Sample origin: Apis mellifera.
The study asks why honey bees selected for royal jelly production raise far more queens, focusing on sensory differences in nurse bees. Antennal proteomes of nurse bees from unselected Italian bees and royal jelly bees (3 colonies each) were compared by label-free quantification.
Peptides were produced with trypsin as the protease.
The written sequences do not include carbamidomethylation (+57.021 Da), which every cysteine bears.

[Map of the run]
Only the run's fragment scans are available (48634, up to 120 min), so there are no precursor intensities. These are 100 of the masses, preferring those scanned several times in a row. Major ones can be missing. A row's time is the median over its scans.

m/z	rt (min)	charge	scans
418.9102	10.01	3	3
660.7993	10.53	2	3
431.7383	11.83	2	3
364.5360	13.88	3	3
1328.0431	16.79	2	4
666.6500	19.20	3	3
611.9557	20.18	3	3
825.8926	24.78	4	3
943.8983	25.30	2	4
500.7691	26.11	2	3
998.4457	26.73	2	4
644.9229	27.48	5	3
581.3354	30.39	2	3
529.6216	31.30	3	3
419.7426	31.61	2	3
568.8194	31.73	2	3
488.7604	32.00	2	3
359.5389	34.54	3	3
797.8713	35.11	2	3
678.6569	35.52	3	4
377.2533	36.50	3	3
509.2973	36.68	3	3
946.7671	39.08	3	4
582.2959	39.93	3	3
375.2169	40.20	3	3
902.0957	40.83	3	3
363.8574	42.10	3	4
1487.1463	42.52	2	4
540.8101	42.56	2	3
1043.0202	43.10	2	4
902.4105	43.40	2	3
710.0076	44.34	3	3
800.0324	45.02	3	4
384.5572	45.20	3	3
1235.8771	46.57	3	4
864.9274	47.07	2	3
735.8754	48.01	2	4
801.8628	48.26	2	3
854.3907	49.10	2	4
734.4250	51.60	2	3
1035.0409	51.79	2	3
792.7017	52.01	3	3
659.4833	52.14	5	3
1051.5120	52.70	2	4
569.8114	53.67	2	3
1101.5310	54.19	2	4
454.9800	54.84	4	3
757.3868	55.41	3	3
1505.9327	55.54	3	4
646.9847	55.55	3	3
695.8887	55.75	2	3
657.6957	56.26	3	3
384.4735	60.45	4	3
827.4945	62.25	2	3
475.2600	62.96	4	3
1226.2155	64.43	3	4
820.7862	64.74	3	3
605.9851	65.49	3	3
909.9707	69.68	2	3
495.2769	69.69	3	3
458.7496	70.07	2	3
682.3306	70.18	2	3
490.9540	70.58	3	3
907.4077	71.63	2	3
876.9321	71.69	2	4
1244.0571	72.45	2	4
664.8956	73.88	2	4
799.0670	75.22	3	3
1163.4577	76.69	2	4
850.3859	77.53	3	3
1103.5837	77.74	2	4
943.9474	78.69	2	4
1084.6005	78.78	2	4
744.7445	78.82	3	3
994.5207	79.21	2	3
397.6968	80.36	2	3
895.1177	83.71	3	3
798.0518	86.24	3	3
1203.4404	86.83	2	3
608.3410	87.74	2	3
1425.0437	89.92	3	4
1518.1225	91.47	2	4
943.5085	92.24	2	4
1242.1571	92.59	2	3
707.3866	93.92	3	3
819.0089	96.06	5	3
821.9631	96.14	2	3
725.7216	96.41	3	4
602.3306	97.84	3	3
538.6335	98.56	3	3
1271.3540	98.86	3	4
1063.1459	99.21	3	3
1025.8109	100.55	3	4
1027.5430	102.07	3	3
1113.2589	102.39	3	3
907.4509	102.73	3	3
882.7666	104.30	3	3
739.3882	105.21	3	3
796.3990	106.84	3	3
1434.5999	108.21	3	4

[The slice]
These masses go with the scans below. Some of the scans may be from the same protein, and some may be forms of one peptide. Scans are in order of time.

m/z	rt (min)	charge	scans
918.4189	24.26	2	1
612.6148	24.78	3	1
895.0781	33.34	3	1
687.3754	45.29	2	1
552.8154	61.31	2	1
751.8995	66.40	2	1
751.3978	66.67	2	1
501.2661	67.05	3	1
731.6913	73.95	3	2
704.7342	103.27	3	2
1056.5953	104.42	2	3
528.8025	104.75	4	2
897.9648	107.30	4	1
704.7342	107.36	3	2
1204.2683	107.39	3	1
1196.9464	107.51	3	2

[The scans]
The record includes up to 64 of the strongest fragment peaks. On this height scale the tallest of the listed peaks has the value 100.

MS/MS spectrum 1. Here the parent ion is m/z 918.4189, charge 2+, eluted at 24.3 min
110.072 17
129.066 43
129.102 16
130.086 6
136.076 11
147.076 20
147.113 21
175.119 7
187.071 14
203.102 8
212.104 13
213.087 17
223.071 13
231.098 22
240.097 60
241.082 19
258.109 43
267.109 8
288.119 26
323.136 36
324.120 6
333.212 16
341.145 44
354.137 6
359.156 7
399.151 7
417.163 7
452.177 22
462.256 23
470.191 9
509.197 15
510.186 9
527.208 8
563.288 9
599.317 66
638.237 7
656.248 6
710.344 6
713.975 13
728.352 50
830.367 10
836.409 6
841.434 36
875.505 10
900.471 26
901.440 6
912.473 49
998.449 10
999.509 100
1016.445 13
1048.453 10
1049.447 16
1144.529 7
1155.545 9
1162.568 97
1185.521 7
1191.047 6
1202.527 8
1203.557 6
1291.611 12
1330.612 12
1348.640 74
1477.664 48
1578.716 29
Leading candidate: EQTEGEYSALEHESVK (high, 99%)
From: Isocitrate dehydrogenase [NAD] subunit, mitochondrial (LOC552128, A0A7M7TFZ8)
Assignments: 999.509 [y9], 1162.568 [y10], 1348.640 [y12], 599.317 [y5], 240.097 [b2-H2O], 728.352 [y6], 912.473 [y8], 1477.664 [y13], 341.145 [b3-H2O], 258.109 [b2], 841.434 [y7], 1578.716 [y14], 288.119 [internal TEG], 462.256 [y4], 231.098 [internal TE], 147.113 [y1], 241.082 [b2-NH3], 213.087 [internal TE-H2O], 110.072 [imm(H)], 129.102 [y1-H2O], 333.212 [y3], 187.071 [internal EG], 1291.611 [y11], 1330.612 [y12-H2O], 136.076 [imm(Y)], 470.191 [b4-H2O], 527.208 [b5-H2O], 203.102 [internal TE-CO], 267.109 [internal EH], 359.156 [b3], 417.163 [internal TEGE], 656.248 [b6-H2O], 130.086 [y1-NH3], 710.344 [y6-H2O], 354.137 [internal HES]

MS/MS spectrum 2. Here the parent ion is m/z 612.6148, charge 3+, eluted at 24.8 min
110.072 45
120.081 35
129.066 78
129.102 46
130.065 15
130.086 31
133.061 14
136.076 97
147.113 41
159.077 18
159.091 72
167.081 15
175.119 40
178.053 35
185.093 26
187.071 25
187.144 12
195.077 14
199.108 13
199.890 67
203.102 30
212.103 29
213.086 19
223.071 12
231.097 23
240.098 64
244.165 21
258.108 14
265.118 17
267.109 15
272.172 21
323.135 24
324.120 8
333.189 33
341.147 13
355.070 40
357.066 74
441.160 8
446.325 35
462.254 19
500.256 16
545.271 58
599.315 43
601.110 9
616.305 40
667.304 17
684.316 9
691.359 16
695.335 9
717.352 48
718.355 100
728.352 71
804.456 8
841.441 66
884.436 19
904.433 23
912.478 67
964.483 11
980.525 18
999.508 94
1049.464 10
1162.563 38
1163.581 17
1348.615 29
Same neutral mass as scan 1, in a different charge state. Shared peaks include that scan's y4, y5, y6, y7, y8, y9, y10 and y12.
Leading candidate: EQTEGEYSALEHESVK (high, 99%)
From: Isocitrate dehydrogenase [NAD] subunit, mitochondrial (LOC552128, A0A7M7TFZ8)
Assignments: 136.076 [imm(Y)], 999.508 [y9], 728.352 [y6], 912.478 [y8], 841.441 [y7], 240.098 [b2-H2O], 129.102 [y1-H2O], 110.072 [imm(H)], 599.315 [y5], 147.113 [y1], 1162.563 [y10], 130.086 [y1-NH3], 1348.615 [y12], 462.254 [y4], 500.256 [y9(2+)], 258.108 [b2], 341.147 [b3-H2O]

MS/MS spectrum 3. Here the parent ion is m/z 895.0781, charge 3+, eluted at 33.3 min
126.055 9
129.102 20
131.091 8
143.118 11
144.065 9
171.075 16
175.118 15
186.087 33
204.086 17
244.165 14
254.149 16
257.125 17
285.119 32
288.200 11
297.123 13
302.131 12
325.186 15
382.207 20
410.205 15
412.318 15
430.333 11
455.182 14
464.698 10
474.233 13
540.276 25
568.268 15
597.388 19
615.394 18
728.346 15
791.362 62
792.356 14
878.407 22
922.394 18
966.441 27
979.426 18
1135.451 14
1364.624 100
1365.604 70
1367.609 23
Leading candidate: not identified

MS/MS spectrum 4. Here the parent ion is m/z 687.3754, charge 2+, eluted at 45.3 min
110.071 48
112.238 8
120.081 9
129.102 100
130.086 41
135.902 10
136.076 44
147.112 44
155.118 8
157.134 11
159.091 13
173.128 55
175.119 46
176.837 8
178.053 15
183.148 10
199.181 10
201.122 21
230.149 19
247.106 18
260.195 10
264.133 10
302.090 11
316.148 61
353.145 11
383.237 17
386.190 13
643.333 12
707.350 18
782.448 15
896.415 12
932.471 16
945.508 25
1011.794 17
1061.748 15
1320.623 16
Leading candidate: SLDLYSNVVHVK (high, 99%)
From: Isocitrate dehydrogenase [NAD] subunit, mitochondrial (LOC552128, A0A7M7TFZ8)
Assignments: 129.102 [y1-H2O], 316.148 [b3], 173.128 [a2], 110.071 [imm(H)], 136.076 [imm(Y)], 147.112 [y1], 130.086 [y1-NH3], 945.508 [y8], 201.122 [b2], 383.237 [y3], 782.448 [y7]

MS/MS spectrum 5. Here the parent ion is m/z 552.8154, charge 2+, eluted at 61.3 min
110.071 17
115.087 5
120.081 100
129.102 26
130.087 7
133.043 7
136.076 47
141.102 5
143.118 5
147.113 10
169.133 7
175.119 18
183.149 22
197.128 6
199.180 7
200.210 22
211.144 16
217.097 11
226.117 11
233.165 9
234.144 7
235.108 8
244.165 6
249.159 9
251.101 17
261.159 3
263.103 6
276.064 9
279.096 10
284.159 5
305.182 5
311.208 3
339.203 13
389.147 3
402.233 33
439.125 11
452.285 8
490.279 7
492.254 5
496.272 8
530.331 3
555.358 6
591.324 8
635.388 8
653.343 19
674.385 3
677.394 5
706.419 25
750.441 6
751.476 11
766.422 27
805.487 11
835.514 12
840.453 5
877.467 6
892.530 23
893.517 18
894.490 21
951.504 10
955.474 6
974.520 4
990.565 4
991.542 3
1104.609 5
Leading candidate: IPMGGYVIVR (medium, 65%)
From: Laccase-5 (LOC552811, A0A7M7RC42), if the peptide is right
Assignments: 136.076 [imm(Y)], 706.419 [y6], 183.149 [a2], 894.490 [y8], 175.119 [y1], 211.144 [b2], 496.272 [y9(2+)], 877.467 [y8-NH3], 974.520 [y9-NH3], 991.542 [y9]
Looks chimeric with: FDYLCDYFKPASK (3+), giving 147.113 [y1], 234.144 [y2], 263.103 [b2], 305.182 [y3], 402.233 [y4], 530.331 [y5], 677.394 [y6]

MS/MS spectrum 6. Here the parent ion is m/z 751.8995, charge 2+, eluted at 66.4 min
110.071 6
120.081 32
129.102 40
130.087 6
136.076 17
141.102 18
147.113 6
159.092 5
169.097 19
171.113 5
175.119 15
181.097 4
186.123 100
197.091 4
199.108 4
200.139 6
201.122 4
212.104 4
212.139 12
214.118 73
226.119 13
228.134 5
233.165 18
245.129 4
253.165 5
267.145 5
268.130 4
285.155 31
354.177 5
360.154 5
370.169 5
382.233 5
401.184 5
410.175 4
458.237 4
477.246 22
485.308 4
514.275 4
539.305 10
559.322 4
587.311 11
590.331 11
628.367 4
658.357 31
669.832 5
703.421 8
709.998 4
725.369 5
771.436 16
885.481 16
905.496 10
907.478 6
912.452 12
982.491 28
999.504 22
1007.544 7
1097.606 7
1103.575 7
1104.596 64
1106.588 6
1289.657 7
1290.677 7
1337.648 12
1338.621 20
Leading candidate: NVANPTAMLLCAVK as its M+1 isotope (fairly high, 95%)
From: Isocitrate dehydrogenase [NAD] subunit, mitochondrial (LOC552128, A0A7M7TFZ8)
Assignments: 186.123 [a2], 214.118 [b2], 129.102 [y1-H2O], 285.155 [b3], 477.246 [y4], 912.452 [b9], 1337.648 [b13-H2O], 590.331 [y5], 905.496 [y8], 703.421 [y6], 1103.575 [y10], 1007.544 [b10-H2O], 147.113 [y1], 130.087 [y1-NH3], 401.184 [internal PTAM], 267.145 [b3-H2O], 197.091 [b2-NH3], 268.130 [b3-NH3]

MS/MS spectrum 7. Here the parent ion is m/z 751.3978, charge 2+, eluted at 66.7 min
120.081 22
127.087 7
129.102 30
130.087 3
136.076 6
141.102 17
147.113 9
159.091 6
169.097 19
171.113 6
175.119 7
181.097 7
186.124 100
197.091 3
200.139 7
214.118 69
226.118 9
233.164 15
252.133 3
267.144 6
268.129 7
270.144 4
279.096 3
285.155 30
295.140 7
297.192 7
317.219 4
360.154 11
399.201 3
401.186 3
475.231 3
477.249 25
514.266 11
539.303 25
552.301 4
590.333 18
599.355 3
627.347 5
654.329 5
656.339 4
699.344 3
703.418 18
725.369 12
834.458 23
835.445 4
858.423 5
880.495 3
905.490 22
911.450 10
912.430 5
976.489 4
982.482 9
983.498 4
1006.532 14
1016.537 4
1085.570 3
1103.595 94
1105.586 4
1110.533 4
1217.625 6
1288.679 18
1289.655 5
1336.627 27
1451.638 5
Leading candidate: NVANPTAMLLCAVK (high, 99%)
From: Isocitrate dehydrogenase [NAD] subunit, mitochondrial (LOC552128, A0A7M7TFZ8)
Assignments: 186.124 [a2], 1103.595 [y10], 214.118 [b2], 129.102 [y1-H2O], 285.155 [b3], 477.249 [y4], 834.458 [y7], 905.490 [y8], 1288.679 [y12], 703.418 [y6], 590.333 [y5], 1006.532 [y9], 514.266 [internal PTAML], 147.113 [y1], 268.129 [b3-NH3], 171.113 [internal VA], 267.144 [b3-H2O], 552.301 [y10(2+)], 317.219 [y3], 270.144 [internal PTA], 399.201 [b4], 197.091 [b2-NH3], 401.186 [internal PTAM], 252.133 [internal PTA-H2O], 130.087 [y1-NH3]

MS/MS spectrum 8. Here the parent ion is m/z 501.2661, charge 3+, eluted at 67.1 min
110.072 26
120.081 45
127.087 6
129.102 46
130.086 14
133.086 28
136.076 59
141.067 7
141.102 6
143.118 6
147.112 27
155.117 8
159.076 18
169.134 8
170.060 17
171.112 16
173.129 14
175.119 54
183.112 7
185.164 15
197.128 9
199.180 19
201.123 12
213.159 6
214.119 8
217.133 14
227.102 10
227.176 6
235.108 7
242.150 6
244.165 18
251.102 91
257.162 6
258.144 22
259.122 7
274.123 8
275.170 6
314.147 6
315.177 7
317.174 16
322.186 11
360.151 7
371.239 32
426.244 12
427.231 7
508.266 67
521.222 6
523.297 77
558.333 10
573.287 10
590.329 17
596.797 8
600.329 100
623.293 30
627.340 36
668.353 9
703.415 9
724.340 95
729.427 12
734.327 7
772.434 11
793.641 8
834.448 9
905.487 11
Same neutral mass as scan 7, in a different charge state and at about the same time. The peaks in common include scan 7's b2, y1, y5, y6, y7 and y8.
Leading candidate: NVANPTAMLLCAVK (fairly high, 90%)
From: Isocitrate dehydrogenase [NAD] subunit, mitochondrial (LOC552128, A0A7M7TFZ8)
Assignments: 129.102 [y1-H2O], 147.112 [y1], 590.329 [y5], 130.086 [y1-NH3], 905.487 [y8], 703.415 [y6], 834.448 [y7], 214.119 [b2], 257.162 [a3]

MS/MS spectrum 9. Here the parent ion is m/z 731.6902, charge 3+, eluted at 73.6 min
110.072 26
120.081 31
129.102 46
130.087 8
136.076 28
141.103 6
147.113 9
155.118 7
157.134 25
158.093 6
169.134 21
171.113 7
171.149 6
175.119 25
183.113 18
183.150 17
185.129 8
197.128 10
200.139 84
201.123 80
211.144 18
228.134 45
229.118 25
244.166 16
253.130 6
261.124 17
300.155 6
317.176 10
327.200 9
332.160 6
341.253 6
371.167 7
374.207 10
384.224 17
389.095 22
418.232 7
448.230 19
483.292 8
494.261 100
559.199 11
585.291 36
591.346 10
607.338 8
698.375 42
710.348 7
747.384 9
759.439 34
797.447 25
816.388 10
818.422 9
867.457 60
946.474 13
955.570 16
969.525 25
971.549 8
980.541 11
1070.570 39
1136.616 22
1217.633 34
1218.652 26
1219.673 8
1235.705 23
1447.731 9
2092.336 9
Leading candidate: DLGGQSSTTEFTTAVIHCLR (high, 99%)
From: Isocitrate dehydrogenase [NAD] subunit, mitochondrial (LOC552128, A0A7M7TFZ8)
Assignments: 201.123 [a2], 228.134 [internal LGG], 698.375 [y5], 1070.570 [y9], 585.291 [y4], 1217.633 [y10], 120.081 [imm(F)], 110.072 [imm(H)], 229.118 [b2], 969.525 [y8], 175.119 [y1], 797.447 [y6], 448.230 [y3], 818.422 [y14(2+)], 1447.731 [y12], 158.093 [y1-NH3]

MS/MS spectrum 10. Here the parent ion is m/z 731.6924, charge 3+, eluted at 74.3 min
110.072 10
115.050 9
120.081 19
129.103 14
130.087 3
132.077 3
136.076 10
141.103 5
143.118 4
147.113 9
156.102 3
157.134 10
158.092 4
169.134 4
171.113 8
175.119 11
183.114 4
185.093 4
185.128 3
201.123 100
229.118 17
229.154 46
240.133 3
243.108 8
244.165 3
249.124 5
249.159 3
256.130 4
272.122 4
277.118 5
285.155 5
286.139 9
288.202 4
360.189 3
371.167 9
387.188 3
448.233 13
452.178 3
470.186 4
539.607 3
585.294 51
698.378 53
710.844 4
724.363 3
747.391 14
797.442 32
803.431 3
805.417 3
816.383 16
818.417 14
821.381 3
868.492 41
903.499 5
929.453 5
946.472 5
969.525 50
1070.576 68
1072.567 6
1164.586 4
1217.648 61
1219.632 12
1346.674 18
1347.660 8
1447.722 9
The same precursor as scan 9. Recurring here: scan 9's y4, y5, y6, y8, y9, y10, y12 and y14(2+).
Leading candidate: DLGGQSSTTEFTTAVIHCLR (high, 99%)
From: Isocitrate dehydrogenase [NAD] subunit, mitochondrial (LOC552128, A0A7M7TFZ8)
Assignments: 201.123 [a2], 1070.576 [y9], 1217.648 [y10], 698.378 [y5], 585.294 [y4], 969.525 [y8], 868.492 [y7], 797.442 [y6], 120.081 [imm(F)], 1346.674 [y11], 229.118 [b2], 818.417 [y14(2+)], 448.233 [y3], 175.119 [y1], 110.072 [imm(H)], 115.050 [internal GG], 286.139 [b3], 1447.722 [y12], 171.113 [internal LG], 243.108 [internal GGQ], 277.118 [internal EF], 249.124 [internal FT], 143.118 [internal LG-CO], 158.092 [y1-NH3], 288.202 [y2], 724.363 [y12(2+)]

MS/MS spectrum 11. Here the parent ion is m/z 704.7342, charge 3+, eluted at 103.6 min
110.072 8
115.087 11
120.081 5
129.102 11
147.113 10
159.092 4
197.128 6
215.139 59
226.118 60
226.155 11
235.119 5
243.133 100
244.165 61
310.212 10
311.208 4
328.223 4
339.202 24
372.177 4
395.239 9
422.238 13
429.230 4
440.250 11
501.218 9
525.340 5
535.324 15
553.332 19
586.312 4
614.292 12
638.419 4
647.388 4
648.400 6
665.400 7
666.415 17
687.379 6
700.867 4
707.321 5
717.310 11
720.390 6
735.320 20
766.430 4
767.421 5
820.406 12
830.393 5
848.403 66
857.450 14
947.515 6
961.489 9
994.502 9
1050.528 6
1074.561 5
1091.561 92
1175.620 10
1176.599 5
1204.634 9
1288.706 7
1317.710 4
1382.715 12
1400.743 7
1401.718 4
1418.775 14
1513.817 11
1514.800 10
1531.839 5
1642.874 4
Leading candidate: IEIPQITLIPHHESFIPK (high, 99%)
From: Farnesol dehydrogenase (LOC412458, A0A7M7MPK3)
Assignments: 243.133 [b2], 1091.561 [y9], 244.165 [y2], 226.118 [internal PQ], 215.139 [a2], 339.202 [internal IPQ], 735.320 [internal PHHESF], 553.332 [internal PQITL], 666.415 [internal PQITLI], 1418.775 [y12], 857.450 [y7], 129.102 [y1-H2O], 226.155 [y2-H2O], 440.250 [internal PQIT], 147.113 [y1], 1204.634 [y10], 501.218 [internal PHHE], 994.502 [y8], 110.072 [imm(H)], 1400.743 [y12-H2O], 720.390 [y6], 120.081 [imm(F)], 235.119 [internal PH], 1531.839 [y13], 372.177 [internal PHH], 1317.710 [y11], 328.223 [a3], 1642.874 [y14-NH3], 766.430 [y13(2+)], 429.230 [y7(2+)]

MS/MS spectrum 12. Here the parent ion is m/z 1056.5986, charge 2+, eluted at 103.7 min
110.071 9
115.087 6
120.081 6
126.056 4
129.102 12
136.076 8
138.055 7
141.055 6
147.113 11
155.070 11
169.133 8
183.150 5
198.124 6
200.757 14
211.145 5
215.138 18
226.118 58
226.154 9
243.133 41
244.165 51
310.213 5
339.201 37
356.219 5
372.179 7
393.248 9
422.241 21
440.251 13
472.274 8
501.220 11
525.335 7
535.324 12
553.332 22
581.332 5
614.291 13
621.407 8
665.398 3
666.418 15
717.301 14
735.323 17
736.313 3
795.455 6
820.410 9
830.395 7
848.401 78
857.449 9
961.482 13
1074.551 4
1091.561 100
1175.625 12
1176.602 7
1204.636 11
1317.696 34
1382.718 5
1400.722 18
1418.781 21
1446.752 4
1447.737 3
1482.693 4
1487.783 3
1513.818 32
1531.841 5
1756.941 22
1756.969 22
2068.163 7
Same neutral mass as scan 11, at another charge and at about the same time. Shared peaks include that scan's b2, y1, y2, y7, y9, y10, y12 and y13.
Leading candidate: IEIPQITLIPHHESFIPK (high, 99%)
From: Farnesol dehydrogenase (LOC412458, A0A7M7MPK3)
Assignments: 1091.561 [y9], 244.165 [y2], 243.133 [b2], 339.201 [internal IPQ], 1756.969 [y15], 553.332 [a5], 1418.781 [y12], 215.138 [a2], 735.323 [internal PHHESF], 666.418 [internal PQITLI], 440.251 [internal PQIT], 129.102 [y1-H2O], 1204.636 [y10], 501.220 [internal PHHE], 147.113 [y1], 110.071 [imm(H)], 226.154 [y2-H2O], 857.449 [y7], 372.179 [internal PHH], 120.081 [imm(F)], 795.455 [b7], 581.332 [b5], 356.219 [b3], 1531.841 [y13]

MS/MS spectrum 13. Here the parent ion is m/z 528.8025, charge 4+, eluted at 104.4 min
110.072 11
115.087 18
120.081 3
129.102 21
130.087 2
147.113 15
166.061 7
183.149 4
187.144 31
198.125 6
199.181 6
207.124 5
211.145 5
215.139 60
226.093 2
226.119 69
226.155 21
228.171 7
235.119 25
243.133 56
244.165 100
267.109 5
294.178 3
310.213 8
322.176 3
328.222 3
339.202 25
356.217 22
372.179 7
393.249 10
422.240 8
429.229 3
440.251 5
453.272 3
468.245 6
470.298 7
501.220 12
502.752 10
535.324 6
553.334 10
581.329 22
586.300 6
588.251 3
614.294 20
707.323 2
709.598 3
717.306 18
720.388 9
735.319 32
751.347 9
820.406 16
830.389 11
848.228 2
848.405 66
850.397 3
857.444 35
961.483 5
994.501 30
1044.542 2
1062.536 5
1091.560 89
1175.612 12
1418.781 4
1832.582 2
Same neutral mass as scan 11, in a different charge state. The peaks in common include that scan's y1, y2, y6, y7, y7(2+), y8, y9 and y12.
Leading candidate: IEIPQITLIPHHESFIPK (high, 99%)
From: Farnesol dehydrogenase (LOC412458, A0A7M7MPK3)
Assignments: 244.165 [y2], 1091.560 [y9], 226.119 [internal PQ], 215.139 [a2], 243.133 [b2], 857.444 [y7], 735.319 [internal PHHESF], 994.501 [y8], 235.119 [internal PH], 339.202 [internal IPQ], 356.217 [b3], 581.329 [b5], 226.155 [y2-H2O], 129.102 [y1-H2O], 147.113 [y1], 501.220 [internal PHHE], 110.072 [imm(H)], 553.334 [a5], 720.388 [y6], 372.179 [internal PHH], 468.245 [internal EIPQ], 198.125 [internal PQ-CO], 207.124 [internal PH-CO], 440.251 [internal PQIT], 267.109 [internal HE], 211.145 [internal IP], 183.149 [internal IP-CO], 1418.781 [y12], 453.272 [b4], 588.251 [internal PHHES], 328.222 [a3], 429.229 [y7(2+)], 120.081 [imm(F)], 130.087 [y1-NH3]

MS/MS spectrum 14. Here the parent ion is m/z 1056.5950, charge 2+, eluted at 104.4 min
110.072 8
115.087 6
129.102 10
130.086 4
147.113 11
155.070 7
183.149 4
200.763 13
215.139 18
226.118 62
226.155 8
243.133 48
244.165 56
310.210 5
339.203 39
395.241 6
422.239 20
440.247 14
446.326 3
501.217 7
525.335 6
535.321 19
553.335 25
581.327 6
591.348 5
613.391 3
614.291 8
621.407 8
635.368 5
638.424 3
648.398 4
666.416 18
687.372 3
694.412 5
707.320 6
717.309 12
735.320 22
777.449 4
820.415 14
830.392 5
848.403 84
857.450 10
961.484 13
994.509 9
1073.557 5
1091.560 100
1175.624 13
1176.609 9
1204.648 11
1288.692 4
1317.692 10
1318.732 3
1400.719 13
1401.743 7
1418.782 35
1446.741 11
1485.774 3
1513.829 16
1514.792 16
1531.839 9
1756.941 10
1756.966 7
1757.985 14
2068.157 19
The same neutral mass as scan 11, in a different charge state. Shared peaks include that scan's b2, y1, y2, y7, y8, y9, y10 and y12.
Leading candidate: IEIPQITLIPHHESFIPK (high, 99%)
From: Farnesol dehydrogenase (LOC412458, A0A7M7MPK3)
Assignments: 1091.560 [y9], 244.165 [y2], 243.133 [b2], 339.203 [internal IPQ], 1418.782 [y12], 553.335 [a5], 735.320 [internal PHHESF], 215.139 [a2], 666.416 [a6], 440.247 [internal PQIT], 1204.648 [y10], 147.113 [y1], 857.450 [y7], 129.102 [y1-H2O], 994.509 [y8], 226.155 [y2-H2O], 110.072 [imm(H)], 1756.966 [y15], 1401.743 [y12-NH3], 501.217 [internal PHHE], 581.327 [b5], 694.412 [b6], 1073.557 [y9-H2O], 591.348 [y5], 130.086 [y1-NH3], 777.449 [b7-H2O]

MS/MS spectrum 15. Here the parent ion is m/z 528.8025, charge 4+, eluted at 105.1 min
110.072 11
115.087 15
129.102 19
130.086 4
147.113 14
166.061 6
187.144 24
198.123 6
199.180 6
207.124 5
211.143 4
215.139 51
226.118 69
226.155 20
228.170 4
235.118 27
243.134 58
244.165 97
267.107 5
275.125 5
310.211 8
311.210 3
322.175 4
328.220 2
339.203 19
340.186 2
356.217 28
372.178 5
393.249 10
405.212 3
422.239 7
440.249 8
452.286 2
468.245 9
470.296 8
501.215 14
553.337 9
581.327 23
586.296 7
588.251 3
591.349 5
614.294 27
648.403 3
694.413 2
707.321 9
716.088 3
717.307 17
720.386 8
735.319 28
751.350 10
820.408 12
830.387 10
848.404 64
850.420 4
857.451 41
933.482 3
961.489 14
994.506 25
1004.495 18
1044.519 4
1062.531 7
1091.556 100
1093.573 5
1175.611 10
The same precursor as scan 13. The peaks in common include scan 13's b3, b5, y1, y2, y6, y7, y8 and y9.
Leading candidate: IEIPQITLIPHHESFIPK (high, 99%)
From: Farnesol dehydrogenase (LOC412458, A0A7M7MPK3)
Assignments: 1091.556 [y9], 244.165 [y2], 226.118 [internal PQ], 243.134 [b2], 215.139 [a2], 857.451 [y7], 735.319 [internal PHHESF], 356.217 [b3], 235.118 [internal PH], 994.506 [y8], 581.327 [b5], 226.155 [y2-H2O], 339.203 [internal IPQ], 129.102 [y1-H2O], 147.113 [y1], 110.072 [imm(H)], 553.337 [a5], 468.245 [internal EIPQ], 440.249 [internal PQIT], 720.386 [y6], 198.123 [internal PQ-CO], 372.178 [internal PHH], 267.107 [internal HE], 591.349 [y5], 207.124 [internal PH-CO], 275.125 [internal HH], 322.175 [internal EIP-H2O], 211.143 [internal IP], 130.086 [y1-NH3], 588.251 [internal PHHES], 328.220 [a3], 340.186 [internal EIP], 452.286 [internal IPQI], 694.413 [b6]

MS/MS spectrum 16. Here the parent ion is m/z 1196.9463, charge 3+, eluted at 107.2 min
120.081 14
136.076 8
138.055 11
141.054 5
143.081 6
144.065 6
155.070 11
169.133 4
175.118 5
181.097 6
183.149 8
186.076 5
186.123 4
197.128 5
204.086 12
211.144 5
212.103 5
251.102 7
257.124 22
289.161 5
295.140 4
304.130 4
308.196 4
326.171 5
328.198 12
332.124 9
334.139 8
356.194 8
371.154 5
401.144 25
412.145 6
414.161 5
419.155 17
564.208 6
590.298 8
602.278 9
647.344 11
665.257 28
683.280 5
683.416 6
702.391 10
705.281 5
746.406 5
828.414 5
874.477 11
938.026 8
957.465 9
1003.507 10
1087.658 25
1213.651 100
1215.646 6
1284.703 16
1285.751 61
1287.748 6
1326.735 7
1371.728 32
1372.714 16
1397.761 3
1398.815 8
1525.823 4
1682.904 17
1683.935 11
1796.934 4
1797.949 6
Leading candidate: AANVPVEFEPYFLSEVNPTLSAPLEQVSNSIAR (fairly high, 90%)
From: Isocitrate dehydrogenase [NAD] subunit, mitochondrial (LOC552128, A0A7M7TFZ8)
Assignments: 1213.651 [y11], 1371.728 [y13], 257.124 [b3], 1682.904 [y16], 1372.714 [y25-NH3(2+)], 1284.703 [y12], 120.081 [imm(F)], 328.198 [a4], 647.344 [y6], 874.477 [y8], 1003.507 [y9], 602.278 [internal PVEFE], 957.465 [b9], 356.194 [b4], 183.149 [internal PL-CO], 136.076 [imm(Y)], 143.081 [b2], 1797.949 [y17 13C], 197.128 [internal VP], 212.103 [internal NP], 175.118 [y1], 326.171 [internal PVE], 828.414 [b8], 746.406 [y7], 211.144 [internal PL], 169.133 [internal VP-CO], 1796.934 [y17]

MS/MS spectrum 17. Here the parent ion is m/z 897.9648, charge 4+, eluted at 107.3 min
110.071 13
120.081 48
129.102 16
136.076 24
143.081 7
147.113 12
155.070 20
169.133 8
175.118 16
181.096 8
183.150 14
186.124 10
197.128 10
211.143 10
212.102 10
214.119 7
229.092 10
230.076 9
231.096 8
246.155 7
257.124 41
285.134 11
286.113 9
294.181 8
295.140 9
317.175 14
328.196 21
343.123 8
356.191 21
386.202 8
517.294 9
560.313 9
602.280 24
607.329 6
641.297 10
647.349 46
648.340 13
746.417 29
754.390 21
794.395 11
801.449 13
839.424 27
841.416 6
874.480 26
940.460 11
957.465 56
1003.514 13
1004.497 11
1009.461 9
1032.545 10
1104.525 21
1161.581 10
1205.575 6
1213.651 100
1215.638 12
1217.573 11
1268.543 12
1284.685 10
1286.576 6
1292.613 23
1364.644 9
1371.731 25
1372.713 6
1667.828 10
The same neutral mass as scan 16, at another charge and at about the same time. Recurring here: that scan's y1, y6, y7, y8, y9, y11, y12 and y13.
Leading candidate: AANVPVEFEPYFLSEVNPTLSAPLEQVSNSIAR (high, 99%)
From: Isocitrate dehydrogenase [NAD] subunit, mitochondrial (LOC552128, A0A7M7TFZ8)
Assignments: 1213.651 [y11], 957.465 [b9], 120.081 [imm(F)], 647.349 [y6], 257.124 [b3], 746.417 [y7], 874.480 [y8], 1371.731 [y13], 136.076 [imm(Y)], 602.280 [internal PVEFE], 328.196 [a4], 356.191 [b4], 175.118 [y1], 183.150 [internal PL-CO], 1003.514 [y9], 1217.573 [b11], 197.128 [internal VP], 211.143 [internal PL], 212.102 [internal NP], 1284.685 [y12], 186.124 [internal NV-CO], 1364.644 [b12], 560.313 [y5], 386.202 [internal NSIA], 169.133 [internal VP-CO], 214.119 [internal NV], 246.155 [y2], 143.081 [b2], 607.329 [y11(2+)]

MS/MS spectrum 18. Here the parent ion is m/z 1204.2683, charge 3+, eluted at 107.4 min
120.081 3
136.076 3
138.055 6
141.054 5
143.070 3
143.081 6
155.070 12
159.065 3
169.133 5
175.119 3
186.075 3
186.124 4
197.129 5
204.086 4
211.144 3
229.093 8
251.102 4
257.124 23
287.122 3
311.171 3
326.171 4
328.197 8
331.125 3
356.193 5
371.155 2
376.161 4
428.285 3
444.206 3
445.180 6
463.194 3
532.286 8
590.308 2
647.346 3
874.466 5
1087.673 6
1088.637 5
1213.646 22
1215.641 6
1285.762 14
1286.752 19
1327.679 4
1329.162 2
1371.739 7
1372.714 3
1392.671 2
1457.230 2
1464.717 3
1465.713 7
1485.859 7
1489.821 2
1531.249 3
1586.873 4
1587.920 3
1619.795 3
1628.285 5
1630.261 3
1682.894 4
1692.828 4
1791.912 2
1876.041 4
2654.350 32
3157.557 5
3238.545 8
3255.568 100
Leading candidate: AANVPVEFEPYFLSEVNPTLSAPLEQVSNSIAR, carrying a sodium ion in place of a proton (+21.982 Da) at an undetermined site (low, 40%)
From: Isocitrate dehydrogenase [NAD] subunit, mitochondrial (LOC552128, A0A7M7TFZ8), if the peptide is right
Assignments: 3255.568 [y29], 2654.350 [y24], 257.124 [b3], 1213.646 [y11], 3238.545 [y29-NH3], 328.197 [a4], 1465.713 [y26(2+)], 1371.739 [y13], 143.081 [b2], 169.133 [internal VP-CO], 1628.285 [y29(2+)], 874.466 [y8], 356.193 [b4], 197.129 [internal VP], 251.102 [internal E(na)V], 1327.679 [y24(2+)], 326.171 [internal PVE], 1682.894 [y16], 1619.795 [y29-NH3(2+)], 647.346 [y6], 175.119 [y1], 444.206 [internal EQVS], 311.171 [internal NVP], 120.081 [imm(F)], 136.076 [imm(Y)], 211.144 [internal PL], 1457.230 [y26-NH3(2+)]

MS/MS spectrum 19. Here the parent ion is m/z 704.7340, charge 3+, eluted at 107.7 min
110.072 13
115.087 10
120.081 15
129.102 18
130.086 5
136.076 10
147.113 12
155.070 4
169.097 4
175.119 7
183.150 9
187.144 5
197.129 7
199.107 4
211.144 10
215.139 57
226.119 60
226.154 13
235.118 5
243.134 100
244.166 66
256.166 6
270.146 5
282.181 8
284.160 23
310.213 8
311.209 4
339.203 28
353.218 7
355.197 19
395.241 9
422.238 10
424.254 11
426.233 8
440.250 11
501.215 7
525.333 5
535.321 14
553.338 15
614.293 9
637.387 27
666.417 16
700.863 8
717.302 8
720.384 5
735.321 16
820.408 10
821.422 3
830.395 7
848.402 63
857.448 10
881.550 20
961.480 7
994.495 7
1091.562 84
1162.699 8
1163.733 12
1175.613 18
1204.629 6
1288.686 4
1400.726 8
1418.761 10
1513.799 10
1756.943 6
The same precursor as scan 11, but 4 min later. The peaks in common include scan 11's y1, y2, y6, y7, y8, y9, y10 and y12.
Leading candidate: IEIPQITLIPHHESFIPK (high, 99%)
From: Farnesol dehydrogenase (LOC412458, A0A7M7MPK3)
Assignments: 243.134 [b2], 1091.562 [y9], 244.166 [y2], 215.139 [a2], 129.102 [y1-H2O], 666.417 [internal PQITLI], 120.081 [imm(F)], 110.072 [imm(H)], 226.154 [y2-H2O], 147.113 [y1], 440.250 [internal PQIT], 857.448 [y7], 1418.761 [y12], 501.215 [internal PHHE], 994.495 [y8], 1756.943 [y15], 1204.629 [y10], 130.086 [y1-NH3], 720.384 [y6]

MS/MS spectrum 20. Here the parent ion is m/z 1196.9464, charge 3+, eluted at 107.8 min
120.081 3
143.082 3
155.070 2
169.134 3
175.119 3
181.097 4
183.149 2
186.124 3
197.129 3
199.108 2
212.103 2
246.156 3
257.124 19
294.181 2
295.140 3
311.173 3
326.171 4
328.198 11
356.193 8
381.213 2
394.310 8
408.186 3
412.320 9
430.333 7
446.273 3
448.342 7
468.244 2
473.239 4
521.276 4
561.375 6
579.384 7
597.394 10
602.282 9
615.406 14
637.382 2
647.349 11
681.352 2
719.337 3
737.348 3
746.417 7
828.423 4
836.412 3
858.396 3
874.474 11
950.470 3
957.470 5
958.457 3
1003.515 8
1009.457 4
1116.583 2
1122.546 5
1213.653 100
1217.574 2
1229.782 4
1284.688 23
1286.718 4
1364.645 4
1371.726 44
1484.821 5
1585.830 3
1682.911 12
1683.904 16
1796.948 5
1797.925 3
Same precursor as scan 16. Recurring here: scan 16's y7, y8, y9, y11, y12, y13, y16 and y17.
Leading candidate: AANVPVEFEPYFLSEVNPTLSAPLEQVSNSIAR (high, 99%)
From: Isocitrate dehydrogenase [NAD] subunit, mitochondrial (LOC552128, A0A7M7TFZ8)
Assignments: 1213.653 [y11], 1371.726 [y13], 1284.688 [y12], 257.124 [b3], 1683.904 [y16 13C], 1682.911 [y16], 328.198 [a4], 874.474 [y8], 647.349 [y6], 602.282 [internal PVEFE], 356.193 [b4], 1003.515 [y9], 746.417 [y7], 957.470 [b9], 1796.948 [y17], 1484.821 [y14], 1364.645 [b12], 828.423 [b8], 326.171 [internal PVE], 521.276 [internal PYFL], 473.239 [internal PVEF], 181.097 [internal PT-H2O], 169.134 [internal VP-CO], 120.081 [imm(F)], 311.173 [internal NVP], 143.082 [b2], 175.119 [y1], 1585.830 [y15], 446.273 [y4], 197.129 [internal VP], 246.156 [y2], 737.348 [internal PYFLSE], 212.103 [internal NP], 1116.583 [y10], 681.352 [b7], 468.244 [internal PLEQ], 1217.574 [b11], 199.108 [internal PT]

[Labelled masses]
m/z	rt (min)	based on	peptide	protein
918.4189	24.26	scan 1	EQTEGEYSALEHESVK	Isocitrate dehydrogenase [NAD] subunit, mitochondrial (A0A7M7TFZ8)
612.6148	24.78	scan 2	EQTEGEYSALEHESVK	Isocitrate dehydrogenase [NAD] subunit, mitochondrial (A0A7M7TFZ8)
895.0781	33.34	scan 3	unknown	-
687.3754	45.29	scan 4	SLDLYSNVVHVK	Isocitrate dehydrogenase [NAD] subunit, mitochondrial (A0A7M7TFZ8)
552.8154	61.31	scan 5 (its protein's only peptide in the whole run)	IPMGGYVIVR (uncertain)	Laccase-5 (A0A7M7RC42), if the peptide is right (rests on one peptide)
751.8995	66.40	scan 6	NVANPTAMLLCAVK as its M+1 isotope	Isocitrate dehydrogenase [NAD] subunit, mitochondrial (A0A7M7TFZ8)
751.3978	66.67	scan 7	NVANPTAMLLCAVK	Isocitrate dehydrogenase [NAD] subunit, mitochondrial (A0A7M7TFZ8)
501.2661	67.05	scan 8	NVANPTAMLLCAVK	Isocitrate dehydrogenase [NAD] subunit, mitochondrial (A0A7M7TFZ8)
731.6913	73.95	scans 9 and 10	DLGGQSSTTEFTTAVIHCLR	Isocitrate dehydrogenase [NAD] subunit, mitochondrial (A0A7M7TFZ8)
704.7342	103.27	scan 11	IEIPQITLIPHHESFIPK	Farnesol dehydrogenase (A0A7M7MPK3)
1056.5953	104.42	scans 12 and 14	IEIPQITLIPHHESFIPK	Farnesol dehydrogenase (A0A7M7MPK3)
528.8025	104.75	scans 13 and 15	IEIPQITLIPHHESFIPK	Farnesol dehydrogenase (A0A7M7MPK3)
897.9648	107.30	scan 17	AANVPVEFEPYFLSEVNPTLSAPLEQVSNSIAR	Isocitrate dehydrogenase [NAD] subunit, mitochondrial (A0A7M7TFZ8)
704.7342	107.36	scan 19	IEIPQITLIPHHESFIPK	Farnesol dehydrogenase (A0A7M7MPK3)
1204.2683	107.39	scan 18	AANVPVEFEPYFLSEVNPTLSAPLEQVSNSIAR and a sodium ion in place of a proton (+21.982 Da), position not fixed by the fragments (only a guess)	Isocitrate dehydrogenase [NAD] subunit, mitochondrial (A0A7M7TFZ8), if the peptide is right
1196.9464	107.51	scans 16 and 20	AANVPVEFEPYFLSEVNPTLSAPLEQVSNSIAR	Isocitrate dehydrogenase [NAD] subunit, mitochondrial (A0A7M7TFZ8)

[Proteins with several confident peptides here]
- Scans 1, 2, 4, 6, 7, 8, 9, 10, 16, 17 and 20: 5 peptides of Isocitrate dehydrogenase [NAD] subunit, mitochondrial (LOC552128, A0A7M7TFZ8). These scans cover residues 66-98, 128-139, 158-173, 311-324 and 355-374 of its 374 residues. Scan 18 may belong here too.